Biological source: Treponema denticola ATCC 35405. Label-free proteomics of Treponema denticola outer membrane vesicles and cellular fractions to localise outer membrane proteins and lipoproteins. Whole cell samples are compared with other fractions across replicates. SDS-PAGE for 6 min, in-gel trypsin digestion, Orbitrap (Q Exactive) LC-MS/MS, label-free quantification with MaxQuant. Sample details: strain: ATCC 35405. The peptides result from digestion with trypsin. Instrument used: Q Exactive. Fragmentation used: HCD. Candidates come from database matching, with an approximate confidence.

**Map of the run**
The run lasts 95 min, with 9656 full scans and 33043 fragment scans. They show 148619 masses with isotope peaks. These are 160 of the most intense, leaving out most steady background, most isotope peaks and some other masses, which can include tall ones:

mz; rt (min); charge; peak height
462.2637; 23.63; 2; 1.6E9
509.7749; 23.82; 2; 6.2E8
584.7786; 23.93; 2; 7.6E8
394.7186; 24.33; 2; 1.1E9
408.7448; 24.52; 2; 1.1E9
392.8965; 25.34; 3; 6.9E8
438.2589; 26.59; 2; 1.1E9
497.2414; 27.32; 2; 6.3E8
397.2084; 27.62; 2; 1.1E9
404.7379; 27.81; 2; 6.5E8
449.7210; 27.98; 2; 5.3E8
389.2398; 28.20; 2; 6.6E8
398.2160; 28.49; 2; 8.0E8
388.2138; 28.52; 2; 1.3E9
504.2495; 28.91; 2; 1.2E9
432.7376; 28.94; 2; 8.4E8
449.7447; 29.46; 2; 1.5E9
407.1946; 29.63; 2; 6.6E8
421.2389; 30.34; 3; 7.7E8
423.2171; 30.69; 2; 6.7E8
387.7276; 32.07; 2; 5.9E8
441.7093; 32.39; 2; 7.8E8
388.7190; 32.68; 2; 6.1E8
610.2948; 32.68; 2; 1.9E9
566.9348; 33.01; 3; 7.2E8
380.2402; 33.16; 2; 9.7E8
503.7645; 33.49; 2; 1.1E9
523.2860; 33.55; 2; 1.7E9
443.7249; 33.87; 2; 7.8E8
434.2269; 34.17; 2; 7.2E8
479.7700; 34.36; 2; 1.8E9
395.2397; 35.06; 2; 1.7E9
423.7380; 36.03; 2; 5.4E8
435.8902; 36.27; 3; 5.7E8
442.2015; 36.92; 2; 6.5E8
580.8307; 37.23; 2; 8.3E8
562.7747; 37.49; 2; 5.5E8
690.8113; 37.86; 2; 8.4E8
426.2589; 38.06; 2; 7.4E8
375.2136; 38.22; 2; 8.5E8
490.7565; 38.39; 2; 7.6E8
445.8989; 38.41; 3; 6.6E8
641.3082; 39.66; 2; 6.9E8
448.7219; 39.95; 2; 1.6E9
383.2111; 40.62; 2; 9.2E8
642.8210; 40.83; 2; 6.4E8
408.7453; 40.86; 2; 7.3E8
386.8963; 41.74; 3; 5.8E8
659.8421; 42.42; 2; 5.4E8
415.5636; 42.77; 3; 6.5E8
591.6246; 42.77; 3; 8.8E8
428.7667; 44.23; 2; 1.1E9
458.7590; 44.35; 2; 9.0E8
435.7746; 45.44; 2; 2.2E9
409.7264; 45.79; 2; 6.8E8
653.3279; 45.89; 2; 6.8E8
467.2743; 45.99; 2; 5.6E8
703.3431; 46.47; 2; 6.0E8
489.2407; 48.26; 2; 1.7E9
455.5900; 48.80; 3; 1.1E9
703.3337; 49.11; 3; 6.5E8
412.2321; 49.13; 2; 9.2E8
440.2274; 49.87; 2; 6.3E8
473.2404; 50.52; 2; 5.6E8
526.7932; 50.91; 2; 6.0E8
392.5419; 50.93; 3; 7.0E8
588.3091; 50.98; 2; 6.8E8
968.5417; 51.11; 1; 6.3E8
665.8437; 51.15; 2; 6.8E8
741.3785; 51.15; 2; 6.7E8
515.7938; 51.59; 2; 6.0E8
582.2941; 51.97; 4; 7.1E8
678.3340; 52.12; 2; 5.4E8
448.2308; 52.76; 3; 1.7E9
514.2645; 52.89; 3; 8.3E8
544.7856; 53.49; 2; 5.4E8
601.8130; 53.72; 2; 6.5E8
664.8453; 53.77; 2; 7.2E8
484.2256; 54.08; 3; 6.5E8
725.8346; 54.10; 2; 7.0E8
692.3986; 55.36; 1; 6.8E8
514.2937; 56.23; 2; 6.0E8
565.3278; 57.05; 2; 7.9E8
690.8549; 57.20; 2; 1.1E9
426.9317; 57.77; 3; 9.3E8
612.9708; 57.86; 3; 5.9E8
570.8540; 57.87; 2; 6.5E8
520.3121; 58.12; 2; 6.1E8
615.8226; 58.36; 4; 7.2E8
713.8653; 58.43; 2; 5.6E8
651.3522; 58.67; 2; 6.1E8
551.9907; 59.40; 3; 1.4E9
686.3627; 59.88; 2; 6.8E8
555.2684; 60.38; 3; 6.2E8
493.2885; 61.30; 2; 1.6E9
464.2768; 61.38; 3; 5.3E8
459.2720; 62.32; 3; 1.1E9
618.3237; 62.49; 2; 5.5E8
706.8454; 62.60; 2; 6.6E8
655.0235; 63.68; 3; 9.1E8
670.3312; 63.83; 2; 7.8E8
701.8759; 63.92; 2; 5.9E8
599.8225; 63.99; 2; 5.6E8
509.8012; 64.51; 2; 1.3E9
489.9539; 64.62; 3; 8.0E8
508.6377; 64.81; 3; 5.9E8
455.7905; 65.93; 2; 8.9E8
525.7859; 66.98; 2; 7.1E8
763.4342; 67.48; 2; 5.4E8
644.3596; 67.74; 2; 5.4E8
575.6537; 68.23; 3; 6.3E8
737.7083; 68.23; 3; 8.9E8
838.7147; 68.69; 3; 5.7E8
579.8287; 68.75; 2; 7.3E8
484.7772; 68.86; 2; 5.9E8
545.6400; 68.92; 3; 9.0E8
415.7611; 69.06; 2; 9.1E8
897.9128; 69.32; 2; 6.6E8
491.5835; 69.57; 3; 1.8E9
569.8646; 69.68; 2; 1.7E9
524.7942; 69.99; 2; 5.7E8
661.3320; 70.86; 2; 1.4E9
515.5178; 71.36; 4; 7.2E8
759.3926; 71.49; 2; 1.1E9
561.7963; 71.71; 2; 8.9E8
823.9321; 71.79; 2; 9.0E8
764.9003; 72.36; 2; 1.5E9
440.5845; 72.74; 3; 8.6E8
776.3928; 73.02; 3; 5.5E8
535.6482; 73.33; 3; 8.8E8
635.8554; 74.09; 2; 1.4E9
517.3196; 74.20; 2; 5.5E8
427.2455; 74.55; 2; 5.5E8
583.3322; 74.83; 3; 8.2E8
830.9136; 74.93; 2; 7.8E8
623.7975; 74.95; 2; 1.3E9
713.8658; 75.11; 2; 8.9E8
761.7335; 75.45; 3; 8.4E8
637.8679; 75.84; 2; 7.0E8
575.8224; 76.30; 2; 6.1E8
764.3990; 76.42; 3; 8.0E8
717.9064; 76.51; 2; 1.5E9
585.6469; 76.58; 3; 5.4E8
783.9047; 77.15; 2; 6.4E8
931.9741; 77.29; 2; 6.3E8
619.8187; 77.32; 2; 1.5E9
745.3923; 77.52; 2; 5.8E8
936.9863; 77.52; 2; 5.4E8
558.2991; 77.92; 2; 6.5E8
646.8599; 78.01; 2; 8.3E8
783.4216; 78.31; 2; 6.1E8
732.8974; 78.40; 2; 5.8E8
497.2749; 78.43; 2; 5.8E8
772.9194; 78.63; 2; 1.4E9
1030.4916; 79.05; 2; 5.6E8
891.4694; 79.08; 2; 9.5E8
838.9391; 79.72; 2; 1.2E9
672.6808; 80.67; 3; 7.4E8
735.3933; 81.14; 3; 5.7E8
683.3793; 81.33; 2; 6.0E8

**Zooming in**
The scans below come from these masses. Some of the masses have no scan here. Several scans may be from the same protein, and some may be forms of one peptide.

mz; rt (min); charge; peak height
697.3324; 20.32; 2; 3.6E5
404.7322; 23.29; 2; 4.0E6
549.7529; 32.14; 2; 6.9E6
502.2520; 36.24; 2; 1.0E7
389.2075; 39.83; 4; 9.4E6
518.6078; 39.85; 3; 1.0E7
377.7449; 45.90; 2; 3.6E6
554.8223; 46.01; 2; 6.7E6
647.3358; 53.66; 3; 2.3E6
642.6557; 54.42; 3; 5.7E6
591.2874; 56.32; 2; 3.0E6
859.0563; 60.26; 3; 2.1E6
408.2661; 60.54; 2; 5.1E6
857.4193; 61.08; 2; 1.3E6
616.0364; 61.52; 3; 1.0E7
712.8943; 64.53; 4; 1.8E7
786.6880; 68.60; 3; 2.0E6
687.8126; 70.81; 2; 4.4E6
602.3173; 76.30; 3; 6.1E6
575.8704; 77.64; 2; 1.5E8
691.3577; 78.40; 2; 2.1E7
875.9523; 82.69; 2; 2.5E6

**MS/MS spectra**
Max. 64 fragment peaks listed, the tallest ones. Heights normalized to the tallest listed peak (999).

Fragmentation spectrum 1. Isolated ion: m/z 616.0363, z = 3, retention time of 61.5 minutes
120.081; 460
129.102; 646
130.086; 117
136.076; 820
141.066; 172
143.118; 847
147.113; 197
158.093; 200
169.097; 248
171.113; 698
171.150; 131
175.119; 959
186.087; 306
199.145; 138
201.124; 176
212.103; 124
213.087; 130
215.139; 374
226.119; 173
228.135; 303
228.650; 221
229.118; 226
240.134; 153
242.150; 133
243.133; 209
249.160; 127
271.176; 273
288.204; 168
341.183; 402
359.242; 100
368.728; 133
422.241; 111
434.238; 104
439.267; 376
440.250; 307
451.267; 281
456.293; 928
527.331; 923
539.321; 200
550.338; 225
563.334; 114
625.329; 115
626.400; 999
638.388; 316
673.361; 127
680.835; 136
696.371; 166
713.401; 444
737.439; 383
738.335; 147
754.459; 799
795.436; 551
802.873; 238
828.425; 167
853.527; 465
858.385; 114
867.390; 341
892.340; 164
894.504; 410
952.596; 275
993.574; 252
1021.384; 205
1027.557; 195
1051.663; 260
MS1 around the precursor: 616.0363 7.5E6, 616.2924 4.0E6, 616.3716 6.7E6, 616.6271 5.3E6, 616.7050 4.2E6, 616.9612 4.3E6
Candidates, best first:
* AVANPDKVVVVQVAPAIR	0.99
Marked peaks: a2 (143.118), y1-NH3 (158.093), internal AP (169.097), b2 (171.113), internal VV-CO (171.150), y1 (175.119), internal AN (186.087), internal VV (199.145), internal NP (212.103), internal PD (213.087), internal VQ (228.135), y4 2+ (228.650), internal APA (240.134), b3 (242.150), y2-NH3 (271.176), y2 (288.204), internal PDK (341.183), y3 (359.242), y4-NH3 (439.267), internal PDKV (440.250), y4 (456.293), y5 (527.331), internal PDKVV (539.321), y6 (626.400), internal PDKVVV (638.388), b7 (696.371), y7-NH3 (737.439), y7 (754.459), b8 (795.436), y8 (853.527), b9 (894.504), y9 (952.596), b10 (993.574), y10 (1051.663)

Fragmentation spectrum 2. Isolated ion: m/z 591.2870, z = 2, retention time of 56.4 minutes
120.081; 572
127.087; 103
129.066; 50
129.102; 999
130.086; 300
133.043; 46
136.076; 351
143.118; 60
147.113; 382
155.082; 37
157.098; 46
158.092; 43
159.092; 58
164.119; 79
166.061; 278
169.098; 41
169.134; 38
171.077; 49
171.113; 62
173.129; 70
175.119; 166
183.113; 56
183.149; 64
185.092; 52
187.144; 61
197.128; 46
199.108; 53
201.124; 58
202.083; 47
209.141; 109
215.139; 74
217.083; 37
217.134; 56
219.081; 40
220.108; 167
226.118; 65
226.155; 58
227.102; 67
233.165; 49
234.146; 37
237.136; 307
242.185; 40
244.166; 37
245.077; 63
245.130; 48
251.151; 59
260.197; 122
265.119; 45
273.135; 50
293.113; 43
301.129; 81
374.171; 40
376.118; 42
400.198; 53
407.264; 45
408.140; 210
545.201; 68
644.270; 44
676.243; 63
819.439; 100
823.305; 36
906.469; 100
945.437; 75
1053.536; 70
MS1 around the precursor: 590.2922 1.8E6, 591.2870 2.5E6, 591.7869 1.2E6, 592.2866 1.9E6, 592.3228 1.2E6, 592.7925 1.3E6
Candidates, best first:
* VHYEDMFLK	0.99
Marked peaks: immonium F (120.081), y1-H2O (129.102), y1-NH3 (130.086), immonium Y (136.076), y1 (147.113), a2 (209.141), b2 (237.136), y2-H2O (242.185), y2 (260.197), b4 2+ (265.119), internal EDM (376.118), b3 (400.198), y3 (407.264), internal YED (408.140), internal HYED (545.201), b5 (644.270), y7 (945.437)

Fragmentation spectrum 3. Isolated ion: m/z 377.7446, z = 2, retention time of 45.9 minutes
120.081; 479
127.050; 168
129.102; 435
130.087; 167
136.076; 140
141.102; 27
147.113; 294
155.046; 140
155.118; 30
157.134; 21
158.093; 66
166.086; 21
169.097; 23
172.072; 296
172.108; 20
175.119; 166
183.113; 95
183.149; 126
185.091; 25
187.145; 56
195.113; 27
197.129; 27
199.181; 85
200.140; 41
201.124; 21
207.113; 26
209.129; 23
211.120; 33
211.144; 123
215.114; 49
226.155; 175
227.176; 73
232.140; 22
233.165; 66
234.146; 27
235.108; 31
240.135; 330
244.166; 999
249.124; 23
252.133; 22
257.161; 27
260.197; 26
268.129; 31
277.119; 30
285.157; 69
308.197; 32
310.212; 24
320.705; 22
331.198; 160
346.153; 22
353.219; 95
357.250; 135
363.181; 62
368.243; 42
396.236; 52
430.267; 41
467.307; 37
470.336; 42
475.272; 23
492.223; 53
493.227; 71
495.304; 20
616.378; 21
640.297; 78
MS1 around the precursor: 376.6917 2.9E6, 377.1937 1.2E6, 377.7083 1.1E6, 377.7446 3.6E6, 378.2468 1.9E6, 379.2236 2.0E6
Candidates, best first:
* GNILIPK	0.99
Marked peaks: y1-H2O (129.102), y1-NH3 (130.087), y1 (147.113), b2-NH3 (155.046), b2 (172.072), y2-H2O (226.155), y2 (244.166), a3 (257.161), b3-NH3 (268.129), b3 (285.157), y3 (357.250), y4 (470.336)

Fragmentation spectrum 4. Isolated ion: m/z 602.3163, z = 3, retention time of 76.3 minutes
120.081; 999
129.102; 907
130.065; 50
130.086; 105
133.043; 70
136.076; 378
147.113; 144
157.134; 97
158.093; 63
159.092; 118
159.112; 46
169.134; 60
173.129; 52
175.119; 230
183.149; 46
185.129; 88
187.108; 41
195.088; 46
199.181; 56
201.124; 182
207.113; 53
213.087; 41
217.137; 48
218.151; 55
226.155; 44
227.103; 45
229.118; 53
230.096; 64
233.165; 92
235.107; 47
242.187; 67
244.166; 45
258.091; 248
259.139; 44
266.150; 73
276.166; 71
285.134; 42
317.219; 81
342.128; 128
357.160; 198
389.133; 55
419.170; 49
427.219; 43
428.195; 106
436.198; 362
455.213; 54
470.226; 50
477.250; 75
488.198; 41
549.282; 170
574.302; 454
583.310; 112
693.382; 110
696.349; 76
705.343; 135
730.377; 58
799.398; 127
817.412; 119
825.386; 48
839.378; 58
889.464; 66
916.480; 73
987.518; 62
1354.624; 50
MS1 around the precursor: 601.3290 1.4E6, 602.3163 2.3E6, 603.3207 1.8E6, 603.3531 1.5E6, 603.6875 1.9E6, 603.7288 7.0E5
Candidates, best first:
* KPEDIFSVAIMPC(cam)VAK	0.99
Marked peaks: immonium F (120.081), y1-H2O (129.102), y1-NH3 (130.086), immonium C(cam) (133.043), y1 (147.113), y3 2+ (159.112), y2-NH3 (201.124), y2 (218.151), b2 (226.155), b4-NH3 2+ (227.103), y3 (317.219), internal PED (342.128), internal PC(cam)V (357.160), internal MPC(cam) (389.133), internal PC(cam)VA (428.195), internal PEDI (455.213), b4 (470.226), y4 (477.250), internal MPC(cam)V (488.198), y5 (574.302), b5 (583.310), y6 (705.343), b6 (730.377), b7-H2O (799.398), b7 (817.412), y8 (889.464), b8 (916.480), b9 (987.518)

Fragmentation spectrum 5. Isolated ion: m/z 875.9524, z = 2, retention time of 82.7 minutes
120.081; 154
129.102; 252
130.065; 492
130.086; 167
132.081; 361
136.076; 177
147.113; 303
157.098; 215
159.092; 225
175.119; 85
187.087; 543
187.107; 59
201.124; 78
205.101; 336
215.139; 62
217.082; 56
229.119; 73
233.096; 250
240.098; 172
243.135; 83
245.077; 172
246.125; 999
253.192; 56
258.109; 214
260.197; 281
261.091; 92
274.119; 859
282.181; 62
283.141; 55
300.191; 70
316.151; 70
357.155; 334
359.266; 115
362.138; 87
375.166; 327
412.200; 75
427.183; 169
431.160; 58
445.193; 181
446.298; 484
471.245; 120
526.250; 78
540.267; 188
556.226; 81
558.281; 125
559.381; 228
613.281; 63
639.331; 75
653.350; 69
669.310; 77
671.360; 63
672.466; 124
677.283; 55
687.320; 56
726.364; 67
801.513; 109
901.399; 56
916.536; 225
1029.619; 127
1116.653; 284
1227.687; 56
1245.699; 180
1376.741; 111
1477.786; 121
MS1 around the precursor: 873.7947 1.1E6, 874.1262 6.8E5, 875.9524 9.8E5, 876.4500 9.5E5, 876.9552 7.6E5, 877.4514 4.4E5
Candidates, best first:
* SWTMESLDELLSVIK	0.99
Marked peaks: y1-H2O (129.102), y1-NH3 (130.086), y1 (147.113), immonium W (159.092), internal SV (187.107), internal SL (201.124), internal TM-CO (205.101), internal EL-CO (215.139), internal ES (217.082), internal LD (229.119), internal TM (233.096), internal EL (243.135), internal DE (245.077), a2 (246.125), y2 (260.197), internal ME (261.091), b2 (274.119), internal LSV-H2O (282.181), internal LSV (300.191), internal SLD (316.151), b3-H2O (357.155), y3 (359.266), internal TME (362.138), b3 (375.166), internal ESLD (445.193), y4 (446.298), internal LDEL (471.245), y5 (559.381), y6 (672.466), y7 (801.513), y8 (916.536), y9 (1029.619), y10 (1116.653), y11-H2O (1227.687), y11 (1245.699), y12 (1376.741), y13 (1477.786)

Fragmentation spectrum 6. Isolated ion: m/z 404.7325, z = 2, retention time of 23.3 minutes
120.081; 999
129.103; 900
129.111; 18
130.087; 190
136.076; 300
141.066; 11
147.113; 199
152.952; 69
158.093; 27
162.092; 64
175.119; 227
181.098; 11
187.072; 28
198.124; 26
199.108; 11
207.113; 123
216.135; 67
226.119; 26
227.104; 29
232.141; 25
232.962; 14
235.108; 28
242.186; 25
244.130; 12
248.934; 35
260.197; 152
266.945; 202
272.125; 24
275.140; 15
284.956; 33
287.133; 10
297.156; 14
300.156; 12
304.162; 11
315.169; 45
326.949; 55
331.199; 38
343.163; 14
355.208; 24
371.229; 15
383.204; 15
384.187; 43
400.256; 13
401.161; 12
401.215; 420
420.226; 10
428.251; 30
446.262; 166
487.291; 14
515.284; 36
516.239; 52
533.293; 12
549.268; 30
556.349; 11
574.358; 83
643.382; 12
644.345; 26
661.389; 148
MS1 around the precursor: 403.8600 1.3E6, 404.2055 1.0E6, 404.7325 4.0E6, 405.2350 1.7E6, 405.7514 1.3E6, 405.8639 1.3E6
Candidates, best first:
* FSKGELK	0.99
Marked peaks: immonium F (120.081), y1-H2O (129.103), y1-NH3 (130.087), y1 (147.113), internal GE (187.072), internal SK-H2O (198.124), a2 (207.113), internal SK (216.135), b2 (235.108), y2-H2O (242.186), y2 (260.197), b5 2+ (275.140), internal KGE-H2O (297.156), internal GEL (300.156), internal KGE (315.169), y6 2+ (331.199), y3-H2O (371.229), b4 (420.226), y4-H2O (428.251), y4 (446.262), b5 (549.268), y5-H2O (556.349), y5 (574.358), y6-H2O (643.382), b6-H2O (644.345), y6 (661.389)

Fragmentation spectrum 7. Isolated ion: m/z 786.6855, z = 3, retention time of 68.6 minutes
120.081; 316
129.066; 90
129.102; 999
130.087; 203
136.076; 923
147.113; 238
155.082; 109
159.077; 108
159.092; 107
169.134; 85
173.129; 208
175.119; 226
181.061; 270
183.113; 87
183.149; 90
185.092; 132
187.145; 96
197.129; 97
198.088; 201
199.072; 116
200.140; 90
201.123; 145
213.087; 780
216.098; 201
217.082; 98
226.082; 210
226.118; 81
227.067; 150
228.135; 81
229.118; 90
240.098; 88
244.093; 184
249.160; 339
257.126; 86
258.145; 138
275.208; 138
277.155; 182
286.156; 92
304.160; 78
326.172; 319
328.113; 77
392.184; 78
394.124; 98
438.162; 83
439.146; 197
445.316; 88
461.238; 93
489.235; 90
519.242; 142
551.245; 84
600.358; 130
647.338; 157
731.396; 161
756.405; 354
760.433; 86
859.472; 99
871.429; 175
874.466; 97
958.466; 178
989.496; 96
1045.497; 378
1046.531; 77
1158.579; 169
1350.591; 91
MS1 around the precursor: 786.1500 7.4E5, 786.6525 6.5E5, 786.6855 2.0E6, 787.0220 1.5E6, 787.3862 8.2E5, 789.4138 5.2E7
Candidates, best first:
* QDPDLYLYDDMDNLKDEQK	0.90
Marked peaks: y1-H2O (129.102), y1-NH3 (130.087), immonium Y (136.076), y1 (147.113), a2 (216.098), b2-H2O (226.082), b2-NH3 (227.067), b2 (244.093), y2-NH3 (258.145), internal PDL (326.172), internal DPD (328.113), internal DLY (392.184), internal YDD (394.124), b4-H2O (438.162), b4-NH3 (439.146), internal PDLY (489.235), y4 (519.242), b5-H2O (551.245), y5 (647.338), y7 (874.466), y8 (989.496), y11 (1350.591)

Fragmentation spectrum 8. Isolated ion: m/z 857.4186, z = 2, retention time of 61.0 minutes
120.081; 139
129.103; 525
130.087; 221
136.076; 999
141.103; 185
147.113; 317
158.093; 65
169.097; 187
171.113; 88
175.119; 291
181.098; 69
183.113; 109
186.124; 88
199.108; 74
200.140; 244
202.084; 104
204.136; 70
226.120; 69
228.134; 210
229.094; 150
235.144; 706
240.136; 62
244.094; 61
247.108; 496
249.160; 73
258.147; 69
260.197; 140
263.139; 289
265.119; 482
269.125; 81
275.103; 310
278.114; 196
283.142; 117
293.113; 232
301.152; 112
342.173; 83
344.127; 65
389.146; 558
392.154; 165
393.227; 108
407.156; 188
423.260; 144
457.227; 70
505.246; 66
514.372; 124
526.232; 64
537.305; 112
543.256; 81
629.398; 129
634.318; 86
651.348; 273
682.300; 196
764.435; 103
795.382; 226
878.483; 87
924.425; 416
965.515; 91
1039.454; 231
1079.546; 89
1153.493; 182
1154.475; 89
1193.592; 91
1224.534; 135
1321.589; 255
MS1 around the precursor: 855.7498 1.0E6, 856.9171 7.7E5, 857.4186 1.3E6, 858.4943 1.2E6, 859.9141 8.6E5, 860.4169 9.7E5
Candidates, best first:
* EYNLNNSNINNYIK with an M+1 precursor	0.99
Marked peaks: y1-H2O (129.103), y1-NH3 (130.087), immonium Y (136.076), y1 (147.113), y2 (260.197), a2 (265.119), b2-H2O (275.103), b2 (293.113), b3-H2O (389.146), internal NNY (392.154), b3 (407.156), y3 (423.260), y4 (537.305), y5-NH3 (634.318), y5 (651.348), y6 (764.435), y7 (878.483), y8 (965.515), y9 (1079.546), y10 (1193.592)

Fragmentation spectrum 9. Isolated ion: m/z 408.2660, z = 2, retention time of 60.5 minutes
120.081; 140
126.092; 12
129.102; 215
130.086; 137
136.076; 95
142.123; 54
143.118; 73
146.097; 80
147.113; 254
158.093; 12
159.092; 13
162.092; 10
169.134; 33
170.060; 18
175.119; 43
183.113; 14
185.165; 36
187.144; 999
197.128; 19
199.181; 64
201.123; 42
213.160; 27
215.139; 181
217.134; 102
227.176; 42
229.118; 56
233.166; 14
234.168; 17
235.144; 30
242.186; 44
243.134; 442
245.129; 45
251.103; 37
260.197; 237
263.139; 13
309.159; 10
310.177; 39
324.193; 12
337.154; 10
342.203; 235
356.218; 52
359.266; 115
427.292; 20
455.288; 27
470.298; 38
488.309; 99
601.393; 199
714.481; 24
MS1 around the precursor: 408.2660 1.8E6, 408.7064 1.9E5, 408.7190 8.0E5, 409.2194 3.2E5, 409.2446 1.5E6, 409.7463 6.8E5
Candidates, best first:
* TLIEVLK	0.99
Marked peaks: y1-H2O (129.102), y1-NH3 (130.086), y1 (147.113), internal VL-CO (185.165), a2 (187.144), b2-H2O (197.128), internal LI-CO (199.181), internal EV-CO (201.123), internal VL (213.160), b2 (215.139), internal LI (227.176), internal EV (229.118), y2-H2O (242.186), internal IE (243.134), y2 (260.197), internal IEV-H2O (324.193), internal IEV (342.203), internal LIE (356.218), y3 (359.266), internal LIEV (455.288), y4-H2O (470.298), y4 (488.309), y5 (601.393), y6 (714.481)

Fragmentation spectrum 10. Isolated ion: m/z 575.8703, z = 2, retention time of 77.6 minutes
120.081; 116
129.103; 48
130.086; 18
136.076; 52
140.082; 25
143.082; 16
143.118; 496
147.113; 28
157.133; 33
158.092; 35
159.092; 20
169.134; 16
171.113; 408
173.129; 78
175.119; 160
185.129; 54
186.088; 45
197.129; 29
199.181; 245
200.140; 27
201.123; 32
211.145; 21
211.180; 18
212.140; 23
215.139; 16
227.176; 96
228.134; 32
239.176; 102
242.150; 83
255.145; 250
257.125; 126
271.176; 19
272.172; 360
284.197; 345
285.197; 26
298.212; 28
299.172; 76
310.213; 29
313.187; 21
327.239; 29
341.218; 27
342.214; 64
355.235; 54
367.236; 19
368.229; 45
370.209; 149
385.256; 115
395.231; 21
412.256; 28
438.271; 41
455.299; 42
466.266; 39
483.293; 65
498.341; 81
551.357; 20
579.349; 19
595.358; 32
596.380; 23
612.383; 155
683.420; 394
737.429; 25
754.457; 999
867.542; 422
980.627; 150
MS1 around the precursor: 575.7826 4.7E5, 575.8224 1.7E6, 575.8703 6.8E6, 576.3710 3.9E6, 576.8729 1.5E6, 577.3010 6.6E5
Candidates, best first: no confident match

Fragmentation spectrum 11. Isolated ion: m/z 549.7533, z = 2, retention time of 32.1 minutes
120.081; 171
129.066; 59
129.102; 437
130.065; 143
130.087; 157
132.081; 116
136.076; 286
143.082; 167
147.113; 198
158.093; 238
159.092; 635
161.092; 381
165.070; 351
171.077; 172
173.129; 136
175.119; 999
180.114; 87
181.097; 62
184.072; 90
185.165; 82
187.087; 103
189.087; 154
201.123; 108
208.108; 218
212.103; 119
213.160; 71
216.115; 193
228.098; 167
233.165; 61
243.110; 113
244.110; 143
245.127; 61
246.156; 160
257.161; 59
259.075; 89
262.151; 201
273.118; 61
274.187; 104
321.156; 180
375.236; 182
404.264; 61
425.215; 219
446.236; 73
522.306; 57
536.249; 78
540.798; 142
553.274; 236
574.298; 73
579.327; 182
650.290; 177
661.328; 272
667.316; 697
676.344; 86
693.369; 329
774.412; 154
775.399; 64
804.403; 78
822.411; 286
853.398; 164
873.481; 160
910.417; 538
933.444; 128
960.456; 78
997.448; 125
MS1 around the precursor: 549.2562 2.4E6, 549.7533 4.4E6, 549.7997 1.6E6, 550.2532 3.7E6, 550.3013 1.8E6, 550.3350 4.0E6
Candidates, best first:
* TSGWNQYSR	0.99
Marked peaks: immonium Y (136.076), y1-NH3 (158.093), immonium W (159.092), a2 (161.092), b2-H2O (171.077), y1 (175.119), b2 (189.087), internal GW-CO (216.115), b3-H2O (228.098), internal NQ (243.110), internal GW (244.110), y2-NH3 (245.127), y2 (262.151), y3 (425.215), y4-NH3 (536.249), y4 (553.274), y5-NH3 (650.290), y5 (667.316), y6 (853.398), y7 (910.417), y8 (997.448)
Probably co-isolated: QPVLSQAEAR/2 at m/z 549.80, with y2 (246.156), y4 (446.236), y5 (574.298), y6 (661.328), y7 (774.412), y8 (873.481)

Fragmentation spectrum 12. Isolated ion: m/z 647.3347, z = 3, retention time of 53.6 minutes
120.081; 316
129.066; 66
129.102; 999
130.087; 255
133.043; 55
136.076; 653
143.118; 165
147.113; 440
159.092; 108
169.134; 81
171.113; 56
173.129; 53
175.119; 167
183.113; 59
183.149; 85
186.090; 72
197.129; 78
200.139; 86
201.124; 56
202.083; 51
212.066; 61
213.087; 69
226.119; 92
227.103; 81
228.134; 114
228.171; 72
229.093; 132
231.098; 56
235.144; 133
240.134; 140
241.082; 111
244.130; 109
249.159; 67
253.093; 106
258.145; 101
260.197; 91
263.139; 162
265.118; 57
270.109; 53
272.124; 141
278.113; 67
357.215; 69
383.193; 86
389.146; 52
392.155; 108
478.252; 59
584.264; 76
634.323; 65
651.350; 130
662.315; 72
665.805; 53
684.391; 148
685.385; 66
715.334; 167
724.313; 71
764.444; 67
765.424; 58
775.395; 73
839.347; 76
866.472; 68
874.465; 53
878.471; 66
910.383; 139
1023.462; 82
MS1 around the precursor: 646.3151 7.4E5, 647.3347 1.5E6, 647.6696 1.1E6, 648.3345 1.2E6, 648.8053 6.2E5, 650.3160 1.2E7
Candidates, best first:
* VKEYNLNNSNINNYIK	0.99
Marked peaks: y1-H2O (129.102), y1-NH3 (130.087), immonium Y (136.076), y1 (147.113), b2 (228.171), y2 (260.197), b3 (357.215), internal NNY (392.155), b5 (634.323), y5 (651.350), y7 (878.471)

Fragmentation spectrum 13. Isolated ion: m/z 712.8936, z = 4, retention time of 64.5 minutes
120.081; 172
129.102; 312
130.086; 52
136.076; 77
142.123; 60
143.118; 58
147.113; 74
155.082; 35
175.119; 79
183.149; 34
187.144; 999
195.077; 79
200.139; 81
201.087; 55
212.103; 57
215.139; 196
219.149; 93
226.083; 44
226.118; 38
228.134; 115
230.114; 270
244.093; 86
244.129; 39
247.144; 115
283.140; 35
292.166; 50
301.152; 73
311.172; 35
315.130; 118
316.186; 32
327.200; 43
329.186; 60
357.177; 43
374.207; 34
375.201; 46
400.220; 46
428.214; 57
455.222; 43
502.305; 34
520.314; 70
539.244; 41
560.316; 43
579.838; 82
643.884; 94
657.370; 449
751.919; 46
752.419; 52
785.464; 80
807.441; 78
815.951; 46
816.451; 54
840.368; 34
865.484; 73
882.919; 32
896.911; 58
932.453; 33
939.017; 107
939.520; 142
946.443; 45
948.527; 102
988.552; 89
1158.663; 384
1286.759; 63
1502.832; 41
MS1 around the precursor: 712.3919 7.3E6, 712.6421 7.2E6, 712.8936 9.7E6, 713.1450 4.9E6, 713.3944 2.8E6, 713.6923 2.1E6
Candidates, best first: no peptide assigned

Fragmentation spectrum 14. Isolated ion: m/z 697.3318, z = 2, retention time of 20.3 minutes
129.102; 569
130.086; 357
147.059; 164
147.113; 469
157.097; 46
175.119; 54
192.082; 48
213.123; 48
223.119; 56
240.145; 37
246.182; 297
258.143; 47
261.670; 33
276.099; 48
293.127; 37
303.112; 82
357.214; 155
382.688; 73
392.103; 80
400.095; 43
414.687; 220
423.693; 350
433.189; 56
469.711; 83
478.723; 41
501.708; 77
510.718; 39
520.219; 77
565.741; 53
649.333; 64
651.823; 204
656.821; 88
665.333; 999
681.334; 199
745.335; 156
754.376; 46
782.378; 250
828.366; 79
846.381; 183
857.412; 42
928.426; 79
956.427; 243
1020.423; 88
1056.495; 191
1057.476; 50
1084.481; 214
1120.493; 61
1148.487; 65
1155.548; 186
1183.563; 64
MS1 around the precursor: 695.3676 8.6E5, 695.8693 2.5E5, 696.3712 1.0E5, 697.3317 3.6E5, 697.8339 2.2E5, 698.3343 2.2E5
Candidates, best first: none found

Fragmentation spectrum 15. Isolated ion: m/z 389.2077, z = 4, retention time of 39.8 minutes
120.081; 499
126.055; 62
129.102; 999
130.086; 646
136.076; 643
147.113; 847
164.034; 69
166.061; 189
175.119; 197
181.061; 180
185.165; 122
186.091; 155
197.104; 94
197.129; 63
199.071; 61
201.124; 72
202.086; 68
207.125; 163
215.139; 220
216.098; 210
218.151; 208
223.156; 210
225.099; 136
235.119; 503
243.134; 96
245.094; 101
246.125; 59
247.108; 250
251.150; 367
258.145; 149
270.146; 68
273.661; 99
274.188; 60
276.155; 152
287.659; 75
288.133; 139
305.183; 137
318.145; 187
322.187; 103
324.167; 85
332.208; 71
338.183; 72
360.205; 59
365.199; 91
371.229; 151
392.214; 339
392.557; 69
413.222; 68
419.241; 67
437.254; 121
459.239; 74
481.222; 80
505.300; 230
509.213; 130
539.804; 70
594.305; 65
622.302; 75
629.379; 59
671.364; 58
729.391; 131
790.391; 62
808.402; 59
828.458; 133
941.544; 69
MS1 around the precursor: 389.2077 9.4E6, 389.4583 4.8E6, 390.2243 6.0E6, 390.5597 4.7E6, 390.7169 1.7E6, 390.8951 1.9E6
Candidates, best first:
* SQYPHLVSHLSSAK	0.99
Marked peaks: y1-H2O (129.102), y1-NH3 (130.086), immonium Y (136.076), y1 (147.113), b2-NH3 (199.071), y2-NH3 (201.124), b2 (216.098), y2 (218.151), y3 (305.183), internal VSH (324.167), internal SHL (338.183), y10 3+ (360.205), y7 2+ (365.199), y4 (392.214), y11 3+ (392.557), internal HLVS (437.254), y5 (505.300), y10 2+ (539.804), internal PHLVSH (671.364), y7 (729.391), b7-NH3 (808.402), y8 (828.458), y9 (941.544)

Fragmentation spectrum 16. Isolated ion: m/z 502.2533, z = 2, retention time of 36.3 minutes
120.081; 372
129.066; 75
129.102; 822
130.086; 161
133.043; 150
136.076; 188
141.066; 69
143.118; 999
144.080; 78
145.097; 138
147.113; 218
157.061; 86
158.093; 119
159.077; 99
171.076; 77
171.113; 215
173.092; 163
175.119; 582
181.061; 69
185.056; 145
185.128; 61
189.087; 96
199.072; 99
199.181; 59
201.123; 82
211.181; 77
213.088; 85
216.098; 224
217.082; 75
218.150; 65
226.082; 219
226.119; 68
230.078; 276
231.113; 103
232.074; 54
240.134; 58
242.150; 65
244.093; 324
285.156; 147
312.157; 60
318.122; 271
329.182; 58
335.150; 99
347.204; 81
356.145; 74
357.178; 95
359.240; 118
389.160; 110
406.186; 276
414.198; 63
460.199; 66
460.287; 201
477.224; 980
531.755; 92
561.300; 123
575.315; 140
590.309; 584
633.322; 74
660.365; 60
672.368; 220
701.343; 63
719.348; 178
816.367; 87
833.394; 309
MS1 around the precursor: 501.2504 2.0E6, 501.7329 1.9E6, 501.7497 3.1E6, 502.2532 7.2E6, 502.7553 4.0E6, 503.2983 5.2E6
Candidates, best first:
* GINEIAAC(cam)R	0.99
Marked peaks: immonium C(cam) (133.043), a2 (143.118), y1-NH3 (158.093), b2 (171.113), y1 (175.119), internal IA (185.128), internal NE-CO (216.098), internal NE-H2O (226.082), internal AC(cam) (232.074), internal NE (244.093), b3 (285.156), y2-NH3 (318.122), y2 (335.150), internal INE (357.178), y3-NH3 (389.160), y3 (406.186), b4 (414.198), y4-NH3 (460.199), y4 (477.224), y5 (590.309), y6-H2O (701.343), y6 (719.348), y7-NH3 (816.367), y7 (833.394)

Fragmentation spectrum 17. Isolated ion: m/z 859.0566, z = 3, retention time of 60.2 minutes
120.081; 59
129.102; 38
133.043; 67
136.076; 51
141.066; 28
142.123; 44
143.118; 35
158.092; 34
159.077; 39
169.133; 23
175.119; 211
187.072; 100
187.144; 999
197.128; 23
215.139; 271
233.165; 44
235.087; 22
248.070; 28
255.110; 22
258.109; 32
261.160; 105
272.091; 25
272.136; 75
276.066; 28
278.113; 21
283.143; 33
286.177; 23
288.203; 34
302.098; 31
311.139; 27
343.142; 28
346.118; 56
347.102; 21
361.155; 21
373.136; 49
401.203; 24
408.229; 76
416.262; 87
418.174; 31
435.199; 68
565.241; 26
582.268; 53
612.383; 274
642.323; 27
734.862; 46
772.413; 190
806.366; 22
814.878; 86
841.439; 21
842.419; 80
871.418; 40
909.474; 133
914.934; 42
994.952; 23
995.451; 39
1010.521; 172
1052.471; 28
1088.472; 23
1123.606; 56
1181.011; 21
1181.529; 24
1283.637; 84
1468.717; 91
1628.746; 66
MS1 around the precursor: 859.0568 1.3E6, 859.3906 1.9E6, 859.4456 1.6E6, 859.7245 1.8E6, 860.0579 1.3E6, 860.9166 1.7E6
Candidates, best first:
* TIADADC(cam)SLC(cam)GQC(cam)ITHC(cam)PVGALR	0.99
Marked peaks: immonium C(cam) (133.043), y1-NH3 (158.092), internal AD-CO (159.077), y1 (175.119), internal AD (187.072), a2 (187.144), b2-H2O (197.128), b2 (215.139), internal C(cam)S (248.070), internal ADA (258.109), internal DC(cam) (276.066), b3 (286.177), y2 (288.203), internal DAD (302.098), internal C(cam)SL-H2O (343.142), internal C(cam)GQ (346.118), internal ADC(cam) (347.102), internal C(cam)SL (361.155), internal ADAD (373.136), b4 (401.203), y4 (416.262), internal SLC(cam)G (418.174), y6 (612.383), y11 2+ (642.323), y13 2+ (734.862), y7 (772.413), y14-NH3 2+ (806.366), y14 2+ (814.878), y15 2+ (871.418), y8 (909.474), y16 2+ (914.934), y17 2+ (994.952), y17 2+ isotope (995.451), y9 (1010.521), y18 2+ (1052.471), y10 (1123.606), y21 2+ (1181.011), y11 (1283.637), y13 (1468.717), y14 (1628.746)

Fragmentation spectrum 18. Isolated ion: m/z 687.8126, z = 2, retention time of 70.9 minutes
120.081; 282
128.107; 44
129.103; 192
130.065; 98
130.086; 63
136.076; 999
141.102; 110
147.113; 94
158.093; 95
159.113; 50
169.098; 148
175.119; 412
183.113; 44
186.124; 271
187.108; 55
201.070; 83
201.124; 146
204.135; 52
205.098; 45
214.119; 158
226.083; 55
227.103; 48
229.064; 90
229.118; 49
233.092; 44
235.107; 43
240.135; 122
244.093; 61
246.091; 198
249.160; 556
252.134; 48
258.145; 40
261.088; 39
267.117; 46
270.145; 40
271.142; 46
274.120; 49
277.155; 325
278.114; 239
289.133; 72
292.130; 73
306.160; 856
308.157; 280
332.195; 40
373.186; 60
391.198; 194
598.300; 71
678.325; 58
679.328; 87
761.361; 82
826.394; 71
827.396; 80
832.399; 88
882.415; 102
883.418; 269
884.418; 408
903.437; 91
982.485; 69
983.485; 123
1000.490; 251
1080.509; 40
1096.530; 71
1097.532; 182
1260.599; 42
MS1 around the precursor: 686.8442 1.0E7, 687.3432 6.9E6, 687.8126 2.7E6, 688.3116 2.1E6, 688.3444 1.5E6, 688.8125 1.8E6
Candidates, best first:
* MNEPAAYFFER	0.99
Marked peaks: immonium F (120.081), immonium Y (136.076), y1-NH3 (158.093), y1 (175.119), b2-NH3 (229.064), internal PAA (240.135), b2 (246.091), y4 (598.300), y5 (761.361), y6 (832.399), y7 (903.437), y8-H2O (982.485), y8 (1000.490)

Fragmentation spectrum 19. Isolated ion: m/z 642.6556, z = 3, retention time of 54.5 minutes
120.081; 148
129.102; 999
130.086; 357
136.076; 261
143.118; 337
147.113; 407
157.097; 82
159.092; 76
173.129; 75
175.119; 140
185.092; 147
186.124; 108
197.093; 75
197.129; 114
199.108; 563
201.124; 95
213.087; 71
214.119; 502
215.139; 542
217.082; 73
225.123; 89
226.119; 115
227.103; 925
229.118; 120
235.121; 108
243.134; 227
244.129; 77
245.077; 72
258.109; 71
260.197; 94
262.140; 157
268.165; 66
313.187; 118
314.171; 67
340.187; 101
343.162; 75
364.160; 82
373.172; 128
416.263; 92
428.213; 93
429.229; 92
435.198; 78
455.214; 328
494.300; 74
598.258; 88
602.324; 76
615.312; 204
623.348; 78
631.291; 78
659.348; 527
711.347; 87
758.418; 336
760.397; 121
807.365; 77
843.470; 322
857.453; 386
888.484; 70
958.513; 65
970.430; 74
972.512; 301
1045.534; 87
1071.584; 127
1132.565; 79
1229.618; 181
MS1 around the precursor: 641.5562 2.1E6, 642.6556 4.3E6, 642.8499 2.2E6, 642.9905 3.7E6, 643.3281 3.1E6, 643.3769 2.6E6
Candidates, best first:
* IEPEIDPSSTPHEAYLK	0.99
Marked peaks: y1-H2O (129.102), y1-NH3 (130.086), immonium Y (136.076), y1 (147.113), a2 (215.139), b2-H2O (225.123), b2 (243.134), y2 (260.197), b3 (340.187), internal PHE (364.160), internal PSST (373.172), y7 2+ (429.229), internal PHEA (435.198), internal PEID (455.214), y4 (494.300), y11 2+ (615.312), internal PHEAYL (711.347), y6 (760.397), y7 (857.453), y9 (1045.534), y10 (1132.565), y11 (1229.618)

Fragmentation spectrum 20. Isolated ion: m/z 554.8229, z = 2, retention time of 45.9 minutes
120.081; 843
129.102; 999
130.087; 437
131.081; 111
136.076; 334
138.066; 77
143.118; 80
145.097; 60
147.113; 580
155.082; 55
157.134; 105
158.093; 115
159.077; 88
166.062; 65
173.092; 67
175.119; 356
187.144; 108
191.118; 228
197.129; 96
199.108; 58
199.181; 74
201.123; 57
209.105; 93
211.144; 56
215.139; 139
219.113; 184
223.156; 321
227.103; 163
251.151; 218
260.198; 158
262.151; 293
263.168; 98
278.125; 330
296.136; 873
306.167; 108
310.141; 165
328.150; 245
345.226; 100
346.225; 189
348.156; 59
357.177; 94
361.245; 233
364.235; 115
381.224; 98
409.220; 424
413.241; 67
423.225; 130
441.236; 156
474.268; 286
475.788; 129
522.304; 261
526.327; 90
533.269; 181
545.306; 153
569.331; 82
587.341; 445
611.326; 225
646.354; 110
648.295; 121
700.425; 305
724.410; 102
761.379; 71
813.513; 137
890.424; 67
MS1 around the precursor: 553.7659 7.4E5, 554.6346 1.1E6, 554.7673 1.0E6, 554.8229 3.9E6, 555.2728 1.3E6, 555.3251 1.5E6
Candidates, best first:
* SAHILPETLK	0.99
Marked peaks: y1-H2O (129.102), y1-NH3 (130.087), a2 (131.081), y1 (147.113), b2 (159.077), y2 (260.198), b3-H2O (278.125), b3 (296.136), internal PET-H2O (310.141), internal PET (328.150), y3 (361.245), internal HIL (364.235), a4 (381.224), b4 (409.220), internal LPET (441.236), y8 2+ (475.788), b5 (522.304), y5-H2O (569.331), y5 (587.341), y6 (700.425), y7 (813.513)
Probably co-isolated: SKAIEITSNATAEGLR/3 at m/z 554.30, with y1 (175.119), y3 (345.226), y4 (474.268), y5 (545.306), y6 (646.354)

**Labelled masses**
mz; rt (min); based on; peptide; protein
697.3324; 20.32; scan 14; unlabelled; -
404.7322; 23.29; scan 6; FSKGELK; Fe-hydrogenase (Q73MB6)
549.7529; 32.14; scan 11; TSGWNQYSR; Uncharacterized protein (Q73KR7)
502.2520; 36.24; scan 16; GINEIAAC(cam)R; Fe-hydrogenase (Q73MB6)
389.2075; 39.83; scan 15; SQYPHLVSHLSSAK; Fe-hydrogenase (Q73MB6)
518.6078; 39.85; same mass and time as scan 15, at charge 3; SQYPHLVSHLSSAK; Fe-hydrogenase (Q73MB6)
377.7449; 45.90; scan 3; GNILIPK; Uncharacterized protein (Q73Q84)
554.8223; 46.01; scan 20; SAHILPETLK; Fe-hydrogenase (Q73MB6)
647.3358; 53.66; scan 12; VKEYNLNNSNINNYIK; Uncharacterized protein (Q73Q84)
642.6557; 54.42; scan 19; IEPEIDPSSTPHEAYLK; Uncharacterized protein (Q73KR7)
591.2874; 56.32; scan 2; VHYEDMFLK; Uncharacterized protein (Q73Q84)
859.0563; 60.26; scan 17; TIADADC(cam)SLC(cam)GQC(cam)ITHC(cam)PVGALR; Fe-hydrogenase (Q73MB6)
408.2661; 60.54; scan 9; TLIEVLK; Uncharacterized protein (Q73KR7)
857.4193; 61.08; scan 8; EYNLNNSNINNYIK with an M+1 precursor; Uncharacterized protein (Q73Q84)
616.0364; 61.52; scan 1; AVANPDKVVVVQVAPAIR; Fe-hydrogenase (Q73MB6)
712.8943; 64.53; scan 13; unlabelled; -
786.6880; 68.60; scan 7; QDPDLYLYDDMDNLKDEQK; Uncharacterized protein (Q73KR7)
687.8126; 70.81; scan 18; MNEPAAYFFER; Uncharacterized protein (Q73KR7)
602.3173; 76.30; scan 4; KPEDIFSVAIMPC(cam)VAK; Fe-hydrogenase (Q73MB6)
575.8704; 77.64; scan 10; unlabelled; -
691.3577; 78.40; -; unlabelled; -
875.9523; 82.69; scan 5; SWTMESLDELLSVIK; Uncharacterized protein (Q73KR7)

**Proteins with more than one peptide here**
- Scans 1, 4, 6, 15, 16, 17 and 20: 7 peptides of Fe-hydrogenase (TDE_1593, Q73MB6). These scans cover residues 38-46, 182-204, 215-232, 285-291, 309-322, 343-358 and 391-400 of its 596 residues.
- Scans 2, 3, 8 and 12: 4 peptides of Uncharacterized protein (TDE_0559, Q73Q84). These scans cover residues 65-80, 167-175 and 189-195 of its 195 residues.
- Scans 5, 7, 9, 11, 18 and 19: 6 peptides of Uncharacterized protein (TDE_2150, Q73KR7). These scans cover residues 13-38, 99-109, 218-232 and 283-308 of its 340 residues.